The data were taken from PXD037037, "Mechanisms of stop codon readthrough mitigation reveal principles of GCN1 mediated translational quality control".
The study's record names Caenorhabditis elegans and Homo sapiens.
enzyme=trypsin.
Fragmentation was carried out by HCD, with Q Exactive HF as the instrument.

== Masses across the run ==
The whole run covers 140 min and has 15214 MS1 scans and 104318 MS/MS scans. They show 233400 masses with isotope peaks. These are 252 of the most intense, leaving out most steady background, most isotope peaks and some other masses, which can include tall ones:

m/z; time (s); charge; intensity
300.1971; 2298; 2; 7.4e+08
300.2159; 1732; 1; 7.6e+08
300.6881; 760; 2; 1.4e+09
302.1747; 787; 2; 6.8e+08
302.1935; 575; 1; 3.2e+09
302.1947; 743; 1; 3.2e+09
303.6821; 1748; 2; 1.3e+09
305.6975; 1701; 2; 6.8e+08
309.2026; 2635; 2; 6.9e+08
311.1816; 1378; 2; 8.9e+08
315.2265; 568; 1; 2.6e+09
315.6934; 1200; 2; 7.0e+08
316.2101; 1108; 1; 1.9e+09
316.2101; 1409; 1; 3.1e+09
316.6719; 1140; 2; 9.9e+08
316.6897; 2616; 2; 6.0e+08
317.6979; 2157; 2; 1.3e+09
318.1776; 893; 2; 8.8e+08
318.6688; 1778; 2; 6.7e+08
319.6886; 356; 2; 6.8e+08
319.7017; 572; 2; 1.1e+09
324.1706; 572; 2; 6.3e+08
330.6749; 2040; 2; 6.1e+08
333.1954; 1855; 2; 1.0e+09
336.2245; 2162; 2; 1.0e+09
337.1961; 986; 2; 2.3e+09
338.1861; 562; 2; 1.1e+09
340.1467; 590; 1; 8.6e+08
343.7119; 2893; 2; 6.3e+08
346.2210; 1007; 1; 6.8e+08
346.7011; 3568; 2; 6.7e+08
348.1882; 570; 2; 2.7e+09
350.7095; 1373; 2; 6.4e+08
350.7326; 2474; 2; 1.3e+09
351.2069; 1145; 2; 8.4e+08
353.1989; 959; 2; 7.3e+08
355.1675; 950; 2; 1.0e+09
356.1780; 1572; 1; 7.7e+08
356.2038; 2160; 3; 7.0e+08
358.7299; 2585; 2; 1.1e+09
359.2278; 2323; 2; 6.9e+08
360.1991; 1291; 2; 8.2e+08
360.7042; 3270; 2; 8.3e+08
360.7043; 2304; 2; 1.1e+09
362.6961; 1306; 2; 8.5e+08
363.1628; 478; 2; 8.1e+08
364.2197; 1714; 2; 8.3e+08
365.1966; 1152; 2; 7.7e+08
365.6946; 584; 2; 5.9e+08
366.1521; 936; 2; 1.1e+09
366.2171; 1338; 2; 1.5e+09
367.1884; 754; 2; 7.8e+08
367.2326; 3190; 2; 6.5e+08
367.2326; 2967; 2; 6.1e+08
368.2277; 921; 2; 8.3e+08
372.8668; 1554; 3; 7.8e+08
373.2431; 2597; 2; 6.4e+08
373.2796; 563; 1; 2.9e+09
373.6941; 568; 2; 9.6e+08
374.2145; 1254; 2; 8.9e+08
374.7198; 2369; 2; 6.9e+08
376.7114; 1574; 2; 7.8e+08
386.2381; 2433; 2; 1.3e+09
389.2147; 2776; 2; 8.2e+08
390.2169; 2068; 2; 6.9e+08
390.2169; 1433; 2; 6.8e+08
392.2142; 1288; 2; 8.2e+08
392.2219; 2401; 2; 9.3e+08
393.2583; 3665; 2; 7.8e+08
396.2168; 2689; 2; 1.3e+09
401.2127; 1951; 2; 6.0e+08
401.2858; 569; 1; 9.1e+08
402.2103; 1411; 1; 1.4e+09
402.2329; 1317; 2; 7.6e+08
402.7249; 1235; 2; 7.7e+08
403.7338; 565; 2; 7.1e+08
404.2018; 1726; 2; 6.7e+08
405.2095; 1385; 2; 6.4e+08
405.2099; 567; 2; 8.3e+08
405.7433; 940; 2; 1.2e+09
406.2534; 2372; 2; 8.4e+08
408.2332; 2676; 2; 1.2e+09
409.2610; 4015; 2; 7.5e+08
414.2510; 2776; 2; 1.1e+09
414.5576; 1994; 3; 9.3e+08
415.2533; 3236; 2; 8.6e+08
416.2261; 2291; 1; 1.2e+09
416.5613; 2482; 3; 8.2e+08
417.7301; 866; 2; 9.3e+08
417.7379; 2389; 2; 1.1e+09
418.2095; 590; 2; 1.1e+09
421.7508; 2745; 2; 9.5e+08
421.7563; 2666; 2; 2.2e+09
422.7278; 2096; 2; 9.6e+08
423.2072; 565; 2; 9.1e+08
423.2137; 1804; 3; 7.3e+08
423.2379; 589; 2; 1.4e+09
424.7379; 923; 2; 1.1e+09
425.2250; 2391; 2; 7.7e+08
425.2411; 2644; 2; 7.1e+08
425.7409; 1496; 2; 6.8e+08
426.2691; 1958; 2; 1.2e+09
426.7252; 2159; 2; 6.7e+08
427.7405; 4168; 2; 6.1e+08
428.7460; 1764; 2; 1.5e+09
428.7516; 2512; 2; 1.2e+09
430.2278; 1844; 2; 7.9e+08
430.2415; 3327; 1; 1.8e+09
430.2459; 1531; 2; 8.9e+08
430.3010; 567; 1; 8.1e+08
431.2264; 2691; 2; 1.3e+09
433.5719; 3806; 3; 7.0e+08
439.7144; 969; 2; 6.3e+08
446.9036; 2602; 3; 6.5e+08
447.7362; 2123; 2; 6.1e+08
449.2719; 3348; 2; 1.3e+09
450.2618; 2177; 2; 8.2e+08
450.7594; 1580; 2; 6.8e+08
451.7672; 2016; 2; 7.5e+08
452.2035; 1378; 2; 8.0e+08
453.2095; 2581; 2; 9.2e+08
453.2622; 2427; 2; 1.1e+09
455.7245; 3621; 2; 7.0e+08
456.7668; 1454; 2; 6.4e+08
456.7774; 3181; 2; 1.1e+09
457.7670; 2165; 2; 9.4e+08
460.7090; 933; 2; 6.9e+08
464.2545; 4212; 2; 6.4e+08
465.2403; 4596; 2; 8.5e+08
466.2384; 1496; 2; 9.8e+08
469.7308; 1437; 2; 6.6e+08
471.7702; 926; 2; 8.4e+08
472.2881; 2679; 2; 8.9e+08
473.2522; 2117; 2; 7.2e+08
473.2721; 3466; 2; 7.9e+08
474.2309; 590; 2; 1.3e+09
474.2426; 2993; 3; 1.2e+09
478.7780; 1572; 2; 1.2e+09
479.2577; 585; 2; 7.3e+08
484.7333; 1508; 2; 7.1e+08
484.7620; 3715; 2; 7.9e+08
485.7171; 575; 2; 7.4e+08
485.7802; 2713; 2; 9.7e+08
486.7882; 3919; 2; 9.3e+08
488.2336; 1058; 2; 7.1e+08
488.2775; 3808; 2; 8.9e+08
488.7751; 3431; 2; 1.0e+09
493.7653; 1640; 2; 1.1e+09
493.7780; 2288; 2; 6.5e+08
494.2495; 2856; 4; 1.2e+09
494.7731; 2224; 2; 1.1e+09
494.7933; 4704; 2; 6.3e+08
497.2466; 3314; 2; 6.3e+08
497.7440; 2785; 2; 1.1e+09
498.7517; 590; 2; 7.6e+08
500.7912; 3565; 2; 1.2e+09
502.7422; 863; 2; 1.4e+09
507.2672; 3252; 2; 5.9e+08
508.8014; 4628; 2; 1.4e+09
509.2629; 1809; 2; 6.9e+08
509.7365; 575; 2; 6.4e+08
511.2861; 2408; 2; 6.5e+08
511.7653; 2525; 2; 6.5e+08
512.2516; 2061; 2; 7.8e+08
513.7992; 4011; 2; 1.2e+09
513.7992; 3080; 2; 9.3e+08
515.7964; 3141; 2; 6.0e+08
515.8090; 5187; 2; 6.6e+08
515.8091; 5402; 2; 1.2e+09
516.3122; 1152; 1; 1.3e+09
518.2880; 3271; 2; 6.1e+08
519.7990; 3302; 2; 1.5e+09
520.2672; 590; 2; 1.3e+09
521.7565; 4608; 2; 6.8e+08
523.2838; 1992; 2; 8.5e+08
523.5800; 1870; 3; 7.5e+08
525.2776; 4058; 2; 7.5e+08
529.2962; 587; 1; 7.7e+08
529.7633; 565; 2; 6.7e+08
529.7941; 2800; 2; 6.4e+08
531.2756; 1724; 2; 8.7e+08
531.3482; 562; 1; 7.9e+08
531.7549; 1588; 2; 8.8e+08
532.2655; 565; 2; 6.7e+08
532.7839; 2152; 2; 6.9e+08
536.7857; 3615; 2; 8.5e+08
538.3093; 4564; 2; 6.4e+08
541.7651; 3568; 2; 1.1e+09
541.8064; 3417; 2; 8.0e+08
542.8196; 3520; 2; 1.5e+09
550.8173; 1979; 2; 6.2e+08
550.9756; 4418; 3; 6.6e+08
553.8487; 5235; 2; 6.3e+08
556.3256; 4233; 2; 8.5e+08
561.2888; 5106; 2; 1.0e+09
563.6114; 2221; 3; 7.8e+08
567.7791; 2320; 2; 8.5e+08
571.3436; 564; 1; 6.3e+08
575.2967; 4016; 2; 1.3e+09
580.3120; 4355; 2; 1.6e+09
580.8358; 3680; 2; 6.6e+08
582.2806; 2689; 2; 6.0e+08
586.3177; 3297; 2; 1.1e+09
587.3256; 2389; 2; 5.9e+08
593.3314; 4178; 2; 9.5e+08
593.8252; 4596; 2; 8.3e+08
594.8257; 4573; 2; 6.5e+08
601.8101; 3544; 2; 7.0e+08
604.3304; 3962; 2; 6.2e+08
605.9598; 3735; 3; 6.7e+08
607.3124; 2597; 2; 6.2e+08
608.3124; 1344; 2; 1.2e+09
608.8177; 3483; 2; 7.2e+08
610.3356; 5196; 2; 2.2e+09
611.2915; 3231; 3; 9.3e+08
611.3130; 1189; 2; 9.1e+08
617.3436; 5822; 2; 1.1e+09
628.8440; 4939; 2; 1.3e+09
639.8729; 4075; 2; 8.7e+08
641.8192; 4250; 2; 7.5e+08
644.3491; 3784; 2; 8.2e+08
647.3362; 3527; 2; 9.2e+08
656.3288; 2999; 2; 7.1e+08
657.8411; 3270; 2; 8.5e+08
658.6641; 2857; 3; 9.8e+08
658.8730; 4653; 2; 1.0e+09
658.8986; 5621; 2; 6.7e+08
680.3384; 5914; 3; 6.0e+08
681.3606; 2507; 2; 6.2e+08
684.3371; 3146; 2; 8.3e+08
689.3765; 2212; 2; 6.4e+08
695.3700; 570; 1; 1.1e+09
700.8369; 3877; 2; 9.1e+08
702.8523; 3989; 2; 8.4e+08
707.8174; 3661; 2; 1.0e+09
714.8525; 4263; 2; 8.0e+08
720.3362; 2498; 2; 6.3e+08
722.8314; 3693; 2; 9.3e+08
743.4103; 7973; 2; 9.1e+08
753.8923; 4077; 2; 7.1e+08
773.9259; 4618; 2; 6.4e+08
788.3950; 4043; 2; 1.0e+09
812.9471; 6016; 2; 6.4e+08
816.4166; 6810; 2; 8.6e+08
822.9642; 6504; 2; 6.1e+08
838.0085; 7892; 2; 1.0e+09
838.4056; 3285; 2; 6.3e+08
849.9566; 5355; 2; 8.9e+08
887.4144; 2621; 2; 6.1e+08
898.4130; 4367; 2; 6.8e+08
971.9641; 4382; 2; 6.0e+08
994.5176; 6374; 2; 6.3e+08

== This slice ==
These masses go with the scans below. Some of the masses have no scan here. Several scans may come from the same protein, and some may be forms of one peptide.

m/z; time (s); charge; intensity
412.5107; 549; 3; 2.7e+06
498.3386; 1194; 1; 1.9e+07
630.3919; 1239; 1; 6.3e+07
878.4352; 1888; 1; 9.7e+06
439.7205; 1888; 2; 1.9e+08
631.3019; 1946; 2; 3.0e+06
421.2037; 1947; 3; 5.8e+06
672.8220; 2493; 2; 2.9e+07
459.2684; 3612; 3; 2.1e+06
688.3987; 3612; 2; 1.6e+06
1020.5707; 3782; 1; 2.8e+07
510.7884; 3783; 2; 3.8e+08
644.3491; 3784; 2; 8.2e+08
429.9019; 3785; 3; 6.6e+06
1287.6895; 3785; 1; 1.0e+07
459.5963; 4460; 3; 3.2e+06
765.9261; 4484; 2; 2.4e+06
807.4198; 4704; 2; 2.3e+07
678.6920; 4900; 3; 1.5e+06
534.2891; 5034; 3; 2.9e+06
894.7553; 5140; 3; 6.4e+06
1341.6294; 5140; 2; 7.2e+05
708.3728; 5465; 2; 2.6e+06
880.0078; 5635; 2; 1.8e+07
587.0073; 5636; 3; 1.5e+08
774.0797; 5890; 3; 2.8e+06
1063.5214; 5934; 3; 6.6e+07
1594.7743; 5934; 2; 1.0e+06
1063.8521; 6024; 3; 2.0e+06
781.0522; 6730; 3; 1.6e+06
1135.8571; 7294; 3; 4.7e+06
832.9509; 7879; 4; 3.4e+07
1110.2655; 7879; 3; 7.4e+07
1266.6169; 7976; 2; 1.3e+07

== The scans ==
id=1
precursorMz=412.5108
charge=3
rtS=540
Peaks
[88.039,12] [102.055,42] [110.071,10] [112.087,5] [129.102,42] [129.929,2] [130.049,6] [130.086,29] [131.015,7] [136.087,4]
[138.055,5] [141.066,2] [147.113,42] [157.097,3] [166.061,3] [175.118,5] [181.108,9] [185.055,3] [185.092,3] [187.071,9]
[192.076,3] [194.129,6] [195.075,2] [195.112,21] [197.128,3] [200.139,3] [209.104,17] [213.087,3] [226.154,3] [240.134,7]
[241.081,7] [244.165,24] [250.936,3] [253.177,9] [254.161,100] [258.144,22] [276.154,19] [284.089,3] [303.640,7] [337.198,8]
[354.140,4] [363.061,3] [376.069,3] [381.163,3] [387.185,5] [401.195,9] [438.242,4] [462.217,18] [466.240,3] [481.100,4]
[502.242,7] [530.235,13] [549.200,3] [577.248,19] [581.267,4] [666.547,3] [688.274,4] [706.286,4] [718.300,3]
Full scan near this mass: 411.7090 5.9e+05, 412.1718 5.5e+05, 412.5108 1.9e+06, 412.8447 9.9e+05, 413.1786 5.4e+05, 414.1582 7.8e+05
Top candidate: RPM(ox)EEDGEEK
Probability: 0.99
Matched peaks:
mz,ion
147.113,y1
276.154,y2
462.217,y4
577.248,y5
706.286,y6
254.161,b2
401.195,b3
530.235,b4
129.102,y1-18
130.086,y1-17
258.144,y2-18
387.185,y3-18
688.274,y6-18
337.198,b3-64
466.240,b4-64
502.242,a4
187.071,internal-GE
88.039,immonium D
102.055,immonium E
112.087,immonium R-17

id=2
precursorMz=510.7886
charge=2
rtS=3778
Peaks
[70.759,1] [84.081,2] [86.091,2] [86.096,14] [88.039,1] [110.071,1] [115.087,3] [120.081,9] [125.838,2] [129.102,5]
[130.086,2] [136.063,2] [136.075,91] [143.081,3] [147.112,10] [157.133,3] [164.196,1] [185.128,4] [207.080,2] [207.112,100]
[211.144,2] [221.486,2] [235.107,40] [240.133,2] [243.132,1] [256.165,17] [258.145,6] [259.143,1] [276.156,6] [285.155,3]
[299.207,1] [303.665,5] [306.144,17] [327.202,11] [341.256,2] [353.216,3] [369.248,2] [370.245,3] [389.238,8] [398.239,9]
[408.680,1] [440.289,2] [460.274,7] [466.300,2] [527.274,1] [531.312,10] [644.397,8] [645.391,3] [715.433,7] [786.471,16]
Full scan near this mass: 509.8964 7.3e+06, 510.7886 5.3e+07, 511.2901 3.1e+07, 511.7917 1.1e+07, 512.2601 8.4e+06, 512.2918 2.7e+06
Top candidate: AYAALAALEK
Probability: 0.99
Matched peaks:
mz,ion
147.112,y1
276.156,y2
389.238,y3
460.274,y4
531.312,y5
644.397,y6
715.433,y7
786.471,y8
235.107,b2
306.144,b3
129.102,y1-18
130.086,y1-17
258.145,y2-18
207.112,a2
115.087,internal-AA-28
143.081,internal-AA
157.133,internal-AL-28
185.128,internal-AL
243.132,internal-LE
256.165,internal-AAL
327.202,internal-AALA
369.248,internal-LAAL
84.081,immonium K-17
86.096,immonium L/I
136.075,immonium Y

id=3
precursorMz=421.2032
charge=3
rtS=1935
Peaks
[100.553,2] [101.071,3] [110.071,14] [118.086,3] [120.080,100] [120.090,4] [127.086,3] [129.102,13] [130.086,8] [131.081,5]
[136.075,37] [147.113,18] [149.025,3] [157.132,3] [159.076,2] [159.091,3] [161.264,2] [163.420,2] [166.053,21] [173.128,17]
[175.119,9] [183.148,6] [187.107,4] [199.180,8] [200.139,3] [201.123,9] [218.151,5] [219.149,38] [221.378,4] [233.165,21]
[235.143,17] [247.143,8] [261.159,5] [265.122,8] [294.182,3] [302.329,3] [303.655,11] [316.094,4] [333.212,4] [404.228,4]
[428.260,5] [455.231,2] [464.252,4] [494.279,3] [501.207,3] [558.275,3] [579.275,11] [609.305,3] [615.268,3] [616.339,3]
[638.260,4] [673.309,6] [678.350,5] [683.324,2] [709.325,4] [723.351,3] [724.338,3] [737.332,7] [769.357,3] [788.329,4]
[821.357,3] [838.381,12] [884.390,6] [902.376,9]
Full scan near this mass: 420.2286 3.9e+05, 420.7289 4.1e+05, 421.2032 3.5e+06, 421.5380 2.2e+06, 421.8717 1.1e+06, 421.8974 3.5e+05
Top candidate: IFVNDDRHVM(ox)
Probability: 0.90
Matched peaks:
mz,ion
166.053,y1
265.122,y2
558.275,y4
673.309,y5
788.329,y6
902.376,y7
261.159,b2
201.123,y2-64
494.279,y4-64
609.305,y5-64
724.338,y6-64
838.381,y7-64
233.165,a2
501.207,internal-NDDR
110.071,immonium H
120.080,immonium F

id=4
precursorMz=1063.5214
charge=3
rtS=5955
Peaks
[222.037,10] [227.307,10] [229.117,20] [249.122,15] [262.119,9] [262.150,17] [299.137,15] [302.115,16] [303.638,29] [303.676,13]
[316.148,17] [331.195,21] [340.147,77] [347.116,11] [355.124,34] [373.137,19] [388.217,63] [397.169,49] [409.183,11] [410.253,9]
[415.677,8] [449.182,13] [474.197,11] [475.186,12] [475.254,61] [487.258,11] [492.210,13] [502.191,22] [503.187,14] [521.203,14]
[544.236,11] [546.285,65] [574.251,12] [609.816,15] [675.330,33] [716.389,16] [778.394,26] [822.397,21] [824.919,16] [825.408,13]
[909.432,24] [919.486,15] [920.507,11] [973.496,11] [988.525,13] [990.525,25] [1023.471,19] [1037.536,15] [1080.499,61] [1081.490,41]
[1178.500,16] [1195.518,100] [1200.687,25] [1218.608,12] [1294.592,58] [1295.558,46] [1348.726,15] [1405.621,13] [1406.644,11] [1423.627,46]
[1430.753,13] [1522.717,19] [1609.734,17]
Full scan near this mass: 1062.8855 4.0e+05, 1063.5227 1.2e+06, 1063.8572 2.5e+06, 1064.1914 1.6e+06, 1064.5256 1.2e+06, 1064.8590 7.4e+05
Top candidate: LVSQTGPVHAPIFTMSVEVDGNSFEASGPSK
Probability: 0.99
Matched peaks:
mz,ion
331.195,y3
388.217,y4
475.254,y5
546.285,y6
675.330,y7
822.397,y8
909.432,y9
1023.471,y10
1080.499,y11
1195.518,y12
1294.592,y13
1423.627,y14
1522.717,y15
1609.734,y16
919.486,b9
990.525,b10
1200.687,b12
1178.500,y12-17
1405.621,y14-18
973.496,b10-17
487.258,b10-17(2+)
1430.753,b14-18
716.389,b14-17(2+)
824.919,b16-18(2+)
825.408,b16-17(2+)
988.525,b19-18(2+)
229.117,internal-VE
249.122,internal-FT
316.148,internal-SVE

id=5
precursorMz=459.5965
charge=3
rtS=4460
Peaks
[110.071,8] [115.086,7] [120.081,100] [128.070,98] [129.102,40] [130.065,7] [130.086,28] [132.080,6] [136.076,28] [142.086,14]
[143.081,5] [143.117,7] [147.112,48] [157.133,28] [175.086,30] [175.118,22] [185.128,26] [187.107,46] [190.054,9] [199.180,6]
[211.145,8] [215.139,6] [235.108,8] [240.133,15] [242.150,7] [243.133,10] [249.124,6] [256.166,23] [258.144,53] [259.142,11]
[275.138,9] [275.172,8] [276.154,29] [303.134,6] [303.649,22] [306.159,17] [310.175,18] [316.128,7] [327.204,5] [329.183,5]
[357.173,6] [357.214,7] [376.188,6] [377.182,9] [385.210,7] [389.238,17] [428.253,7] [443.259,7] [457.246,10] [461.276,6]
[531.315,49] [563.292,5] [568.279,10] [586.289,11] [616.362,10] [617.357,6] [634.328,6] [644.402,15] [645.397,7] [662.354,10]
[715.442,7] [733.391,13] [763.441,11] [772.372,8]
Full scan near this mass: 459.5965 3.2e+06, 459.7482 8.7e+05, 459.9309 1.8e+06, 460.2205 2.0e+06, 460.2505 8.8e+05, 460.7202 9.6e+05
Compared with scan 2, this peptide measures about 356.21 Da heavier. Shared peaks include scan 2's y1, y2, y3, y5, y6 and y7. Shifted by that mass: scan 2's b3 to 662.354 (b6 here).
Top candidate: VAK(cm)AYAALAALEK
Probability: 0.70
Runners-up: none of these (0.30)
Matched peaks:
mz,ion
147.112,y1
276.154,y2
389.238,y3
531.315,y5
644.402,y6
715.442,y7
357.214,b3
428.253,b4
662.354,b6
733.391,b7
129.102,y1-18
130.086,y1-17
258.144,y2-18
143.117,a2
256.166,internal-AAL
327.204,internal-AALA
329.183,internal-AK(cm)A
377.182,internal-AYAA
385.210,internal-AALE
136.076,immonium Y

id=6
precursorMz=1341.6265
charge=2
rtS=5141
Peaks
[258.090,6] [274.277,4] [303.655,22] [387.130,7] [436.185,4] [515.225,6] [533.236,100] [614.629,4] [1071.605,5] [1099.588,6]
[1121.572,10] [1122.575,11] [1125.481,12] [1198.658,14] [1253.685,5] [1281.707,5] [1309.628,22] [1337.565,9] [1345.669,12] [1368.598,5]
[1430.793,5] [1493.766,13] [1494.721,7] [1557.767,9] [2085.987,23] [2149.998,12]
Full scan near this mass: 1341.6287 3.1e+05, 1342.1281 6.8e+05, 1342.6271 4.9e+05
Top candidate: RVLEC(cam)LASGIVM(ox)PDGSGIYDPC(cam)EK
Probability: 0.90
Matched peaks:
mz,ion
436.185,y3
533.236,y4
1125.481,y10
1337.565,y12
1099.588,b10
1198.658,b11
1557.767,b14
2149.998,b20
515.225,y4-18
1493.766,b14-64
1309.628,precursor-64(2+)
258.090,internal-PC(cam)
387.130,internal-PC(cam)E

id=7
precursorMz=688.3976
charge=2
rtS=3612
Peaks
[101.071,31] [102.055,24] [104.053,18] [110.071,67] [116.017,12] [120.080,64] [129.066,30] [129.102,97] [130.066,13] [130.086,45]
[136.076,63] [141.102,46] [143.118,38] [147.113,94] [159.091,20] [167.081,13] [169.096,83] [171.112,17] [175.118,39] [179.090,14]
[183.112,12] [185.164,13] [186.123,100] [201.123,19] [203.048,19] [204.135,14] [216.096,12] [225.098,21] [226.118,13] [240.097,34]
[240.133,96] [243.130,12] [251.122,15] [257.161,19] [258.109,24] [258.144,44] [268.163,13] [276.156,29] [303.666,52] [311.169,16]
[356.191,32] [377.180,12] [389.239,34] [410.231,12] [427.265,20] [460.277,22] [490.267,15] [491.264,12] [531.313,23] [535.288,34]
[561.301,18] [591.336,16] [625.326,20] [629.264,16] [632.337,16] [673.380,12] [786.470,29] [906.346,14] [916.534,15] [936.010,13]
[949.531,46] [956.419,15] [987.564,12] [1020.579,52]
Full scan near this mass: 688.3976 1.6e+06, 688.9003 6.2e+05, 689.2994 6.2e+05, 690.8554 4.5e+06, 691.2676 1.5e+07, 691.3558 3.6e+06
Relative to scan 2, this peptide measures about 355.22 Da heavier. Shared peaks include that scan's y1, y2, y3, y4, y5 and y8.
Top candidate: VAK(cam)AYAALAALEK
Probability: 0.90
Matched peaks:
mz,ion
147.113,y1
276.156,y2
389.239,y3
460.277,y4
531.313,y5
786.470,y8
949.531,y9
1020.579,y10
171.112,b2
427.265,b4
916.534,b9
987.564,b10
129.102,y1-18
130.086,y1-17
258.144,y2-18
143.118,a2
377.180,internal-AYAA
491.264,internal-AK(cam)AY
102.055,immonium E
136.076,immonium Y

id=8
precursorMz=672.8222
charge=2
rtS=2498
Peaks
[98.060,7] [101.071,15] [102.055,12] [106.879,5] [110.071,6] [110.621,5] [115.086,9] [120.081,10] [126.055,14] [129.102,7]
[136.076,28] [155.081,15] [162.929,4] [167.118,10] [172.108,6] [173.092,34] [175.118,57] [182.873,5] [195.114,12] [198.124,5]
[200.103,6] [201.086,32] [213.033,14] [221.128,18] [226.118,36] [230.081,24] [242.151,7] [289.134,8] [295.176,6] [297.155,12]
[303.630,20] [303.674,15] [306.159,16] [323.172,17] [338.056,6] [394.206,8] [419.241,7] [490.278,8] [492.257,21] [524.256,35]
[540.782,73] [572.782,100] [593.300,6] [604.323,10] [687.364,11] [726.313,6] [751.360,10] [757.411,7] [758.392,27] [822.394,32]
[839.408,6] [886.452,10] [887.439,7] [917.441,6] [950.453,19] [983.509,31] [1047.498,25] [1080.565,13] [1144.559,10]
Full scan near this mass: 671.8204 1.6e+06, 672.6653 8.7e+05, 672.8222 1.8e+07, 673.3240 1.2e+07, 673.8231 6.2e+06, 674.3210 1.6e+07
Top candidate: AEPPQAM(ox)NALMR
Probability: 0.99
Matched peaks:
mz,ion
175.118,y1
306.159,y2
419.241,y3
490.278,y4
604.323,y5
751.360,y6
822.394,y7
950.453,y8
1047.498,y9
524.256,y9(2+)
1144.559,y10
572.782,y10(2+)
201.086,b2
289.134,y2-17
687.364,y6-64
758.392,y7-64
886.452,y8-64
983.509,y9-64
492.257,y9-64(2+)
1080.565,y10-64
540.782,y10-64(2+)
173.092,a2
167.118,internal-PP-28
172.108,internal-QA-28
195.114,internal-PP
198.124,internal-PQ-28
200.103,internal-QA
226.118,internal-PQ
297.155,internal-PQA
323.172,internal-PPQ
394.206,internal-PPQA
101.071,immonium Q
102.055,immonium E

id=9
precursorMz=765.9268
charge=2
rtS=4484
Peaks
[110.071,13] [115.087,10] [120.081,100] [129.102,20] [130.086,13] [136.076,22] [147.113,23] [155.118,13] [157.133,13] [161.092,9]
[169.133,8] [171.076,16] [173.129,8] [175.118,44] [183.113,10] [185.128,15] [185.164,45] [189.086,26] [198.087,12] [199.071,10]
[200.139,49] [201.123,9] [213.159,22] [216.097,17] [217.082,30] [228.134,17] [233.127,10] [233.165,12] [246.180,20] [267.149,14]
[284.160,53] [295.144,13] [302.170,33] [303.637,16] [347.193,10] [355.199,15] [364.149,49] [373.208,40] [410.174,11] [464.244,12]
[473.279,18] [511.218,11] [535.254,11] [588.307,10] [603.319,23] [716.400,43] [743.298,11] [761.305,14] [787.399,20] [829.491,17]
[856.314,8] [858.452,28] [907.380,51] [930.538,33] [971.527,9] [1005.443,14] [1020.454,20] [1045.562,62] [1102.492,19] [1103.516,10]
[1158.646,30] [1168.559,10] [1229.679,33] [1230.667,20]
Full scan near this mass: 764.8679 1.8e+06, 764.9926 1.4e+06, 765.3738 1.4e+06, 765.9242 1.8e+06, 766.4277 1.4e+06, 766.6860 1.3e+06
Top candidate: TSIAIDTIINQK(cm)R
Probability: 0.70
Runners-up: none of these (0.30)
Matched peaks:
mz,ion
175.118,y1
603.319,y4
716.400,y5
829.491,y6
930.538,y7
1045.562,y8
1158.646,y9
1229.679,y10
189.086,b2
302.170,b3
373.208,b4
171.076,b2-18
284.160,b3-18
355.199,b4-18
161.092,a2

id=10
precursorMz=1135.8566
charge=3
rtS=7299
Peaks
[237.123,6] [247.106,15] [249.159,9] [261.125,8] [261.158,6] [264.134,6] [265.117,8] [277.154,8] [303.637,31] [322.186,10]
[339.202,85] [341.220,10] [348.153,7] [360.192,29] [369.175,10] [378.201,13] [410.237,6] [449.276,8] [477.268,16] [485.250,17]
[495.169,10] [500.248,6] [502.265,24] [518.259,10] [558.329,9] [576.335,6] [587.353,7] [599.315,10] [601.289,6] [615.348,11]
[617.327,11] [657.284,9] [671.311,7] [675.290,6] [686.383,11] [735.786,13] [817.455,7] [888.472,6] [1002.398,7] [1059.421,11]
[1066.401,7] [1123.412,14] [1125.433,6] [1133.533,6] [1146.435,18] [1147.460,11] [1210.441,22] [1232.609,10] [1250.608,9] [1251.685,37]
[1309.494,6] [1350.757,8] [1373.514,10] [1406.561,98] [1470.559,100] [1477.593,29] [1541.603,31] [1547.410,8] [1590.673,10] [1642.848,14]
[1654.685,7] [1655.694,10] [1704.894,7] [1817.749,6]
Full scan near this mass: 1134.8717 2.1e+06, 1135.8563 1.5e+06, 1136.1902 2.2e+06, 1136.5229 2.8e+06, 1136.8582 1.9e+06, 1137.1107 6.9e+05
Top candidate: no peptide assigned

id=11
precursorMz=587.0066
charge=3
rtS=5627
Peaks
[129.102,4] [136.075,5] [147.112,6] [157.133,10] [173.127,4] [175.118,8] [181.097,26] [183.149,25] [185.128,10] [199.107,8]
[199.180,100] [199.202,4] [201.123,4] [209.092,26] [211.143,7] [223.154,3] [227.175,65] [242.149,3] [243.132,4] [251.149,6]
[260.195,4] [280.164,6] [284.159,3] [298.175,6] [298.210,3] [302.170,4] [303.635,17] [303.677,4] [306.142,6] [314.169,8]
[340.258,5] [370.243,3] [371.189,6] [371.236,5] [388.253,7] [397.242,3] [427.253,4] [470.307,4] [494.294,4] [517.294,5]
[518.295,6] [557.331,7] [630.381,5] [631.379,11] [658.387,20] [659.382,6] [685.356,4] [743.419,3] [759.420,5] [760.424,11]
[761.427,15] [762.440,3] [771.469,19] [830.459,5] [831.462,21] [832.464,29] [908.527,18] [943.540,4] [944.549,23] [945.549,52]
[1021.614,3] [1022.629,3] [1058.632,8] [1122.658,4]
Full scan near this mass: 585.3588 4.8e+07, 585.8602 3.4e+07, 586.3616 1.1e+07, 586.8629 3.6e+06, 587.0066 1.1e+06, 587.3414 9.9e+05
Top candidate: EPPLSLTIHLTSPVVR
Probability: 0.99
Matched peaks:
mz,ion
175.118,y1
470.307,y4
658.387,y6
771.469,y7
908.527,y8
1021.614,y9
1122.658,y10
743.419,b14(2+)
209.092,b2-18
306.142,b3-18
199.107,a2

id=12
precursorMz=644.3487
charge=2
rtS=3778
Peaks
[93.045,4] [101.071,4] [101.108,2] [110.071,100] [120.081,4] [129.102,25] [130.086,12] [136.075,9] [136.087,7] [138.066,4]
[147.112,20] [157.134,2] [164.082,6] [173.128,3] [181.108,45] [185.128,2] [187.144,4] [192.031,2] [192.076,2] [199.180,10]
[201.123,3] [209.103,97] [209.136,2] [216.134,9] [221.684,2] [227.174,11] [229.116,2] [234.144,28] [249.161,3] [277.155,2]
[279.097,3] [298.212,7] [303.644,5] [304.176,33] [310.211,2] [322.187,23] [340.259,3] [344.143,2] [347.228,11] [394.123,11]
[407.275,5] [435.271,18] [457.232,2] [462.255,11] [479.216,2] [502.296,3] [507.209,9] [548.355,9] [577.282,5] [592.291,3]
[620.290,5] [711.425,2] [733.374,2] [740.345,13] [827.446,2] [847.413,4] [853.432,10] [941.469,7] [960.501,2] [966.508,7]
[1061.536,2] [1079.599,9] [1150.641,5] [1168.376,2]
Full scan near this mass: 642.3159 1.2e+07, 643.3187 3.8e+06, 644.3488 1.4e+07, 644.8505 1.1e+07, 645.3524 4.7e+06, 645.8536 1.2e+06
Top candidate: HALIIYDDLSK
Probability: 0.99
Matched peaks:
mz,ion
147.112,y1
234.144,y2
347.228,y3
462.255,y4
577.282,y5
740.345,y6
853.432,y7
966.508,y8
1079.599,y9
1150.641,y10
209.103,b2
322.187,b3
435.271,b4
548.355,b5
941.469,b8
129.102,y1-18
130.086,y1-17
216.134,y2-18
304.176,b3-18
181.108,a2
407.275,a4
157.134,internal-AL-28
173.128,internal-LS-28
185.128,internal-AL
199.180,internal-LI-28
201.123,internal-LS
227.174,internal-LI
229.116,internal-DL
249.161,internal-IY-28
277.155,internal-IY
279.097,internal-YD
298.212,internal-ALI
340.259,internal-LII
344.143,internal-DDL
394.123,internal-YDD
507.209,internal-IYDD
101.108,immonium K
110.071,immonium H
136.075,immonium Y

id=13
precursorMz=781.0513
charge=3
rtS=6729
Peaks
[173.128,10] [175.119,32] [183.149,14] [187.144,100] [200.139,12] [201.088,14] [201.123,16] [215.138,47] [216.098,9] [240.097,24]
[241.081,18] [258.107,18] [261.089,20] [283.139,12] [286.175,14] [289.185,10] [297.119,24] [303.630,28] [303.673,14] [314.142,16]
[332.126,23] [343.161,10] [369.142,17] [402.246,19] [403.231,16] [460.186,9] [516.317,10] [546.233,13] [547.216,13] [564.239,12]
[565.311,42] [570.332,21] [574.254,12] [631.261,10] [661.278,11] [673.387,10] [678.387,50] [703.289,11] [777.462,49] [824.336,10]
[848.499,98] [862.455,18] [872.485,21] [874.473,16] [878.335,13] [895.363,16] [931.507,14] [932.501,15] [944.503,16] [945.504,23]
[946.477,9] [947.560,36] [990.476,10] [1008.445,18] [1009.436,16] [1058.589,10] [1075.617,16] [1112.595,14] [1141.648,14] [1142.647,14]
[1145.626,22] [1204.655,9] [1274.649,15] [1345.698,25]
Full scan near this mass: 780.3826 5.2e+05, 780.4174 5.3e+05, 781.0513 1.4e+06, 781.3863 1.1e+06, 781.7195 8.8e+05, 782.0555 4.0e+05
Top candidate: QGQYSPM(diox)AIEEQVAVIYAGVR
Probability: 0.85
Runners-up: none of these (0.15)
Matched peaks:
mz,ion
175.119,y1
402.246,y4
565.311,y5
678.387,y6
777.462,y7
848.499,y8
947.560,y9
1075.617,y10
1204.655,y11
314.142,b3
564.239,b5
824.336,b7
895.363,b8
1008.445,b9
1058.589,y10-17
297.119,b3-17
460.186,b4-17
546.233,b5-18
547.216,b5-17
878.335,b8-17
332.126,internal-PM(diox)A
574.254,internal-PM(diox)AIE

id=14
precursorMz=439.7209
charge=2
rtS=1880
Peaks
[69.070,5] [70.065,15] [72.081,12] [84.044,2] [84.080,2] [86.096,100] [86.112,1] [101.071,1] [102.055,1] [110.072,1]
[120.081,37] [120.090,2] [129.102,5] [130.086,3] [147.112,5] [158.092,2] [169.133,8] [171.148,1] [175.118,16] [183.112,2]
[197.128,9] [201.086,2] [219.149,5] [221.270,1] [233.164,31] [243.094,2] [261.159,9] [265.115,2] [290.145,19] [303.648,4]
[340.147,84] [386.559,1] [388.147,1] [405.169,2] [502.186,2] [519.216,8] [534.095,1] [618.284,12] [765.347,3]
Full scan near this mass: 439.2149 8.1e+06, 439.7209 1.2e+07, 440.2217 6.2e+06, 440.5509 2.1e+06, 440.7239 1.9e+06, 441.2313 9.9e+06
Compared with scan 3, this peptide measures about 383.16 Da lighter. Shared peaks include that scan's b2. Shifted by that mass: scan 3's y4 to 175.118 (y1 here), y5 to 290.145 (y2 here), y6 to 405.169 (y3 here), y7 to 519.216 (y4 here).
Top candidate: IFVNDDR
Probability: 0.99
Matched peaks:
mz,ion
175.118,y1
290.145,y2
405.169,y3
519.216,y4
618.284,y5
765.347,y6
261.159,b2
158.092,y1-17
388.147,y3-17
502.186,y4-17
233.164,a2
72.081,immonium V
86.096,immonium L/I
120.081,immonium F

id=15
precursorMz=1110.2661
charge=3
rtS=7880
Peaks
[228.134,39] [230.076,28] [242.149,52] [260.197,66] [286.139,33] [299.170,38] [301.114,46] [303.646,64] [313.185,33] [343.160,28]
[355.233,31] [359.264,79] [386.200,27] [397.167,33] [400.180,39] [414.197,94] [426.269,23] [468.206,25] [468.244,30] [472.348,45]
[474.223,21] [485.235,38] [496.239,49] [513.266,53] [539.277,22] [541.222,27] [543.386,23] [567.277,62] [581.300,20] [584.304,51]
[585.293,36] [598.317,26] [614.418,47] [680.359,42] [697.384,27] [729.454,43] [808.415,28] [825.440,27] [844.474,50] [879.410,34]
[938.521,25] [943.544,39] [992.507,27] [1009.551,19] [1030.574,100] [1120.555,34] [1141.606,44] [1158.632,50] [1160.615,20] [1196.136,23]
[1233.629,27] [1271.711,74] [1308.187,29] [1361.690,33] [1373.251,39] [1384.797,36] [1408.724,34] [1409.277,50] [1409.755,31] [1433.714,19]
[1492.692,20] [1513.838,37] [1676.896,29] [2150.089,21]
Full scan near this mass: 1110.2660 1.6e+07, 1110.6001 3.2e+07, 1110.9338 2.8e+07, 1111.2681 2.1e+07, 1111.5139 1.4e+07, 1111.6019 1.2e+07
Top candidate: VADNLAIQLAAVTEDKYEILQSVDDAAIVIK
Probability: 0.99
Matched peaks:
mz,ion
260.197,y2
359.264,y3
472.348,y4
543.386,y5
614.418,y6
729.454,y7
844.474,y8
943.544,y9
1030.574,y10
1158.632,y11
1271.711,y12
1384.797,y13
1513.838,y14
1676.896,y15
2150.089,y19
1160.615,y21(2+)
1196.136,y22(2+)
1373.251,y25(2+)
286.139,b3
400.180,b4
513.266,b5
584.304,b6
697.384,b7
825.440,b8
938.521,b9
1009.551,b10
1409.755,b14
1141.606,y11-17
1308.187,y24-17(2+)
496.239,b5-17
567.277,b6-17
680.359,b7-17
808.415,b8-17
228.134,internal-NL
230.076,internal-DN
242.149,internal-IQ
299.170,internal-NLA
301.114,internal-ADN
313.185,internal-AIQ
343.160,internal-DNL
355.233,internal-IQL
414.197,internal-ADNL
426.269,internal-LAIQ

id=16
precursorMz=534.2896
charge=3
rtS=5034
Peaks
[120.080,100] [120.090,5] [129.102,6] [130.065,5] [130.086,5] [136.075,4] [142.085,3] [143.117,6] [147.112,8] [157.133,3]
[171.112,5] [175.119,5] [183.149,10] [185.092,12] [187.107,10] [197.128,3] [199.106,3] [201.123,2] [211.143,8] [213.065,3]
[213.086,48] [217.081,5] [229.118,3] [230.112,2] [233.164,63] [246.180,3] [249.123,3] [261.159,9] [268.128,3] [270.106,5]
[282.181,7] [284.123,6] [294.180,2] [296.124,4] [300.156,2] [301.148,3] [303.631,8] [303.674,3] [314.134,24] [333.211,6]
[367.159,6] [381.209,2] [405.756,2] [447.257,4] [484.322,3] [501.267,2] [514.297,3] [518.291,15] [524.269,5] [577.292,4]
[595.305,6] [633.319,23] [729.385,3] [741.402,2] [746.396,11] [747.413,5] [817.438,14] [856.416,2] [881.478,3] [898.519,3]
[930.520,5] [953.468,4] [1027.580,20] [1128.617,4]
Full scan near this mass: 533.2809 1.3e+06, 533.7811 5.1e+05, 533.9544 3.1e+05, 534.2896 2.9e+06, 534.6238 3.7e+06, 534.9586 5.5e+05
Top candidate: LFPDTPLALDANK(cm)K
Probability: 0.75
Runners-up: none of these (0.25)
Matched peaks:
mz,ion
147.112,y1
333.211,y2
447.257,y3
518.291,y4
633.319,y5
746.396,y6
817.438,y7
930.520,y8
1027.580,y9
514.297,y9(2+)
1128.617,y10
261.159,b2
129.102,y1-18
130.086,y1-17
501.267,y4-17
729.385,y6-17
233.164,a2
171.112,internal-TP-28
183.149,internal-PL-28
185.092,internal-PD-28
199.106,internal-TP
201.123,internal-LD-28
211.143,internal-PL
213.086,internal-PD
217.081,internal-DT
229.118,internal-LD
282.181,internal-PLA
296.124,internal-PDT-18
300.156,internal-ALD
301.148,internal-NK(cm)
314.134,internal-PDT
524.269,internal-PDTPL
595.305,internal-PDTPLA
120.080,immonium F

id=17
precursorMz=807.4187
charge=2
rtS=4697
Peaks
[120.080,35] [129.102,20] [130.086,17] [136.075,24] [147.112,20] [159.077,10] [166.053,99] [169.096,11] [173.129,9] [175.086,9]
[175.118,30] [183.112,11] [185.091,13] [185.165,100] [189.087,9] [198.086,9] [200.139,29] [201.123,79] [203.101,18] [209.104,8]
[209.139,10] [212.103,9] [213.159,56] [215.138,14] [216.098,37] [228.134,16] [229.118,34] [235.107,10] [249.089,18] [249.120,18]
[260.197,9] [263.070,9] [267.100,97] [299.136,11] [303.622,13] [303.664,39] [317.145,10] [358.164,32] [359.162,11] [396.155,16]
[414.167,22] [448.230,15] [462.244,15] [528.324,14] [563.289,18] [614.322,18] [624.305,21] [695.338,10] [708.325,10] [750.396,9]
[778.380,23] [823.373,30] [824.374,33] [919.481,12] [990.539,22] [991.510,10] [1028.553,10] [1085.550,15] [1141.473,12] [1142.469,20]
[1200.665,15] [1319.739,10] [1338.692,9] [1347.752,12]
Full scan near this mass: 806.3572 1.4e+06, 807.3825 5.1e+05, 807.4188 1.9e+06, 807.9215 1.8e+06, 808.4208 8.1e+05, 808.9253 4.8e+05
Against scan 4, the neutral mass is about 1574.72 Da lighter. The peaks in common include scan 4's b9, b10 and b12.
Top candidate: LVSQTGPVHAPIFTM(ox)
Probability: 0.99
Matched peaks:
mz,ion
166.053,y1
267.100,y2
414.167,y3
624.305,y5
695.338,y6
1085.550,y10
213.159,b2
919.481,b9
990.539,b10
1200.665,b12
1347.752,b13
203.101,y2-64
249.089,y2-18
396.155,y3-18
185.165,a2
1319.739,a13
299.136,internal-SQT-18
317.145,internal-SQT
120.080,immonium F

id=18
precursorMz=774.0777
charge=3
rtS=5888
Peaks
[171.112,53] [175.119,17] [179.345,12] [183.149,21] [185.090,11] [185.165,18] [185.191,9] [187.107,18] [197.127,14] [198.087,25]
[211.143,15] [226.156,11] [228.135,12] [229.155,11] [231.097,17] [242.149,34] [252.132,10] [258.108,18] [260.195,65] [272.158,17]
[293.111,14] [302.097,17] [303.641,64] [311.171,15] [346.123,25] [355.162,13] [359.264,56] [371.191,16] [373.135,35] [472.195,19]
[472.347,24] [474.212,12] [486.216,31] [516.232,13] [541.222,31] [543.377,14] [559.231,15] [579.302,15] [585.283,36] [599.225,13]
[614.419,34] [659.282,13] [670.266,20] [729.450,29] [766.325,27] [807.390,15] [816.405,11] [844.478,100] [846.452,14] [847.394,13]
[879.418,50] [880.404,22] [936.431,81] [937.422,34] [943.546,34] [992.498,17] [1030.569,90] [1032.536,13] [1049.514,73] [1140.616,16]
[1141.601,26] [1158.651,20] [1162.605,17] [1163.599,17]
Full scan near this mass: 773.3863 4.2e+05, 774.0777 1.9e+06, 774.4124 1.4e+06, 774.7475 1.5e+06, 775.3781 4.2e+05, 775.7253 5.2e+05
Relative to scan 15, the neutral mass is about 1008.57 Da lighter. Shared peaks include scan 15's y4, y5, y6, y7, y8, y9, y10 and y11.
Top candidate: AVTEDKYEILQSVDDAAIVIK
Probability: 0.99
Matched peaks:
mz,ion
260.195,y2
359.264,y3
472.347,y4
543.377,y5
614.419,y6
729.450,y7
844.478,y8
943.546,y9
1030.569,y10
1158.651,y11
171.112,b2
272.158,b3
516.232,b5
807.390,b7
936.431,b8
1049.514,b9
1162.605,b10
1140.616,y11-18
1141.601,y11-17
187.107,internal-SV
231.097,internal-TE
242.149,internal-LQ
258.108,internal-DAA
293.111,internal-YE
302.097,internal-DDA
346.123,internal-TED
371.191,internal-DAAI
373.135,internal-DDAA
1163.599,b10 iso1

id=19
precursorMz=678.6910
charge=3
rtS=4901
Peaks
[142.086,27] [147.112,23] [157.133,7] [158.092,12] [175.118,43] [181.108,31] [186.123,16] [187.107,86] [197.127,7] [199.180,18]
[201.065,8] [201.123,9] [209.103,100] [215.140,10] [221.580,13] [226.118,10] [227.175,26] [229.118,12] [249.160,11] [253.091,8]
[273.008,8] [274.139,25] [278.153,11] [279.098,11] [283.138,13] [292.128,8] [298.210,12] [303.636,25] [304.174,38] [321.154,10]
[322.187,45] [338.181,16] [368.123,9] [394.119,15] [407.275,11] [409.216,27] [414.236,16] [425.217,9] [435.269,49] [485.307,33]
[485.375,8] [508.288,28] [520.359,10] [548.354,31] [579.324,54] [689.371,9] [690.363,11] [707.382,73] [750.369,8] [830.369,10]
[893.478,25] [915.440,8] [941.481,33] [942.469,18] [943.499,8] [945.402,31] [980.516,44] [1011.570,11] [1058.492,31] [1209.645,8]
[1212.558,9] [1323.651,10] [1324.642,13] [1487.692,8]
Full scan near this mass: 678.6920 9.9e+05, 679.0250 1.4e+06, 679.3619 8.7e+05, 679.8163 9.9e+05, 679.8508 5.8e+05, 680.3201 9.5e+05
Compared with scan 12, this peptide measures about 746.37 Da heavier. Recurring here: scan 12's b2, b3, b4, b5 and b8. Moved by the same mass: scan 12's y1 to 893.478 (y7 here), y2 to 980.516 (y8 here), y5 to 1323.651 (y11 here).
Top candidate: HALIIYDDLSK(cm)QAVAYR
Probability: 0.75
Runners-up: none of these (0.25)
Matched peaks:
mz,ion
175.118,y1
338.181,y2
409.216,y3
508.288,y4
579.324,y5
707.382,y6
893.478,y7
980.516,y8
1323.651,y11
209.103,b2
322.187,b3
435.269,b4
548.354,b5
941.481,b8
158.092,y1-17
321.154,y2-17
690.363,y6-17
304.174,b3-18
181.108,a2
407.275,a4
520.359,a5
199.180,internal-LI-28
201.123,internal-LS
227.175,internal-LI
229.118,internal-DL
274.139,internal-SK(cm)
279.098,internal-YD
298.210,internal-ALI

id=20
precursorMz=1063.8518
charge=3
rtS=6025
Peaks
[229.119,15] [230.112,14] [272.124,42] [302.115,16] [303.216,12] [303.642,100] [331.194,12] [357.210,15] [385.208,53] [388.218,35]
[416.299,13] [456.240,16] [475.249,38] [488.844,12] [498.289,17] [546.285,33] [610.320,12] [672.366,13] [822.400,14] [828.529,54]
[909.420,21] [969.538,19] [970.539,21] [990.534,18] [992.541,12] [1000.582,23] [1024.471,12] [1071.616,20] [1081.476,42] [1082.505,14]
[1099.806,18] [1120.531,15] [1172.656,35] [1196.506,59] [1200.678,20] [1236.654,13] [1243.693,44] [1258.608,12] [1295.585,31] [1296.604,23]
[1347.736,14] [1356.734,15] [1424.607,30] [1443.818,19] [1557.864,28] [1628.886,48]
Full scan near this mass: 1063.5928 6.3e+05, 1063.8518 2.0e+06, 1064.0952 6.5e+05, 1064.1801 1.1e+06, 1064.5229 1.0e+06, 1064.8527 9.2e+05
Compared with scan 4, the neutral mass is about 0.99 Da heavier. Recurring here: scan 4's b10, b12, y3, y4, y5, y6, y8 and y9. Moved by the same mass: scan 4's y10 to 1024.471, y11 to 1081.476, y12 to 1196.506, y13 to 1295.585, y14 to 1424.607.
Top candidate: LVSQTGPVHAPIFTMSVEVDGN(deam)SFEASGPSK
Probability: 0.90
Matched peaks:
mz,ion
331.194,y3
388.218,y4
475.249,y5
546.285,y6
822.400,y8
909.420,y9
1024.471,y10
1081.476,y11
1196.506,y12
1295.585,y13
1424.607,y14
990.534,b10
1200.678,b12
1347.736,b13
272.124,internal-VDG

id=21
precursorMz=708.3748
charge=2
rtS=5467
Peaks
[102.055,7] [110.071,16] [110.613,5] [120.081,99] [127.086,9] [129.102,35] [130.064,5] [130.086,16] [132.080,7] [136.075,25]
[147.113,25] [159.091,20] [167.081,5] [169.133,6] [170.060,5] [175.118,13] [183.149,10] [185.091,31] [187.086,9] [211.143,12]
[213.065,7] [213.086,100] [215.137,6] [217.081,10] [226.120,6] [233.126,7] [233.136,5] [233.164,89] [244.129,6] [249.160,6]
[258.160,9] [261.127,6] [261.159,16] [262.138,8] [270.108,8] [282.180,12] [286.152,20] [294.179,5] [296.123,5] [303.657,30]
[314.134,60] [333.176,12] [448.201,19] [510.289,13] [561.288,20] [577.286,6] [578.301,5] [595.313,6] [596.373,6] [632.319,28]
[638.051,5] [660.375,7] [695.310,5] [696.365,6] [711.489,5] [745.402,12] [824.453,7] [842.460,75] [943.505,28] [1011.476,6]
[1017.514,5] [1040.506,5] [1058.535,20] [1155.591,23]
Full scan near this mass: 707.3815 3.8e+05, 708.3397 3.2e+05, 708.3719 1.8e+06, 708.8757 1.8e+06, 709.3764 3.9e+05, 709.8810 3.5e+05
Top candidate: LFPDTPLALDAN(deam)K
Probability: 0.99
Matched peaks:
mz,ion
147.113,y1
262.138,y2
333.176,y3
448.201,y4
561.288,y5
632.319,y6
745.402,y7
842.460,y8
943.505,y9
1058.535,y10
1155.591,y11
578.301,y11(2+)
261.159,b2
129.102,y1-18
130.086,y1-17
244.129,y2-18
824.453,y8-18
1040.506,y10-18
233.164,a2
183.149,internal-PL-28
185.091,internal-PD-28
211.143,internal-PL
213.086,internal-PD
217.081,internal-DT
282.180,internal-PLA
296.123,internal-PDT-18
314.134,internal-PDT
510.289,internal-PLALD
120.081,immonium F

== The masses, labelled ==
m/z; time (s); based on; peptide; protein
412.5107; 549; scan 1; RPM(ox)EEDGEEK; ILF3
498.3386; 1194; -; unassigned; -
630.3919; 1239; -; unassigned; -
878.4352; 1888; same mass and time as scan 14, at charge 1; IFVNDDR; ILF3
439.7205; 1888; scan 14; IFVNDDR; ILF3
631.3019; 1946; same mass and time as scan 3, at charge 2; IFVNDDRHVM(ox); ILF3
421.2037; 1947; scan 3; IFVNDDRHVM(ox); ILF3
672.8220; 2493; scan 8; AEPPQAM(ox)NALMR; ILF3
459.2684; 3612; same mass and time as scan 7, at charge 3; VAK(cam)AYAALAALEK; ILF3
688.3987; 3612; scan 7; VAK(cam)AYAALAALEK; ILF3
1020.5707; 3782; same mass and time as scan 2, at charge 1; AYAALAALEK; ILF3
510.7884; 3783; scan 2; AYAALAALEK; ILF3
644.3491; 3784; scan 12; HALIIYDDLSK; ATP5F1A
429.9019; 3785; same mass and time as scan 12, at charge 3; HALIIYDDLSK; ATP5F1A
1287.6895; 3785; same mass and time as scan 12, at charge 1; HALIIYDDLSK; ATP5F1A
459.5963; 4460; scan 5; VAK(cm)AYAALAALEK (uncertain); ILF3, if the peptide is right
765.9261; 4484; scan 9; TSIAIDTIINQK(cm)R (uncertain); ATP5F1A, if the peptide is right
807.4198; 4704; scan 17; LVSQTGPVHAPIFTM(ox); ILF3
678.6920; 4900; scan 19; HALIIYDDLSK(cm)QAVAYR (uncertain); ATP5F1A, if the peptide is right
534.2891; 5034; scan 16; LFPDTPLALDANK(cm)K (uncertain); ILF3, if the peptide is right
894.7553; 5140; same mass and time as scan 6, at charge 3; RVLEC(cam)LASGIVM(ox)PDGSGIYDPC(cam)EK; ILF3
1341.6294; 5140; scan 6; RVLEC(cam)LASGIVM(ox)PDGSGIYDPC(cam)EK; ILF3
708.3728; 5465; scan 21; LFPDTPLALDAN(deam)K; ILF3
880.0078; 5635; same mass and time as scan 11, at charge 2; EPPLSLTIHLTSPVVR; ILF3
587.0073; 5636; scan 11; EPPLSLTIHLTSPVVR; ILF3
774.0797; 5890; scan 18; AVTEDKYEILQSVDDAAIVIK; ILF3
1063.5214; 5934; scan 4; LVSQTGPVHAPIFTMSVEVDGNSFEASGPSK; ILF3
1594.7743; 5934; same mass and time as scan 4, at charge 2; LVSQTGPVHAPIFTMSVEVDGNSFEASGPSK; ILF3
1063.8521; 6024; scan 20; LVSQTGPVHAPIFTMSVEVDGN(deam)SFEASGPSK; ILF3
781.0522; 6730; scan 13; QGQYSPM(diox)AIEEQVAVIYAGVR; ATP5F1A
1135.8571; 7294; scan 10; unassigned; -
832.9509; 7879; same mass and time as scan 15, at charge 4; VADNLAIQLAAVTEDKYEILQSVDDAAIVIK; ILF3
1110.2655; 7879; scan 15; VADNLAIQLAAVTEDKYEILQSVDDAAIVIK; ILF3
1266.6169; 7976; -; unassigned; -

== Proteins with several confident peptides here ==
- Scans 1, 2, 3, 4, 6, 7, 8, 11, 14, 15, 17, 18, 20 and 21: 13 peptides of Interleukin enhancer-binding factor 3 (ILF3, Q12906, Homo sapiens). These scans cover residues 6-15, 128-158, 162-177, 274-297, 372-381, 397-408, 420-450 and 575-600 of its 894 residues. Scans 5 and 16 may belong here too.
- Scans 12 and 13: 2 peptides of ATP synthase F(1) complex subunit alpha, mitochondrial (ATP5F1A, P25705, Homo sapiens). These scans cover residues 306-316 and 473-493 of its 553 residues. Scans 9 and 19 may belong here too.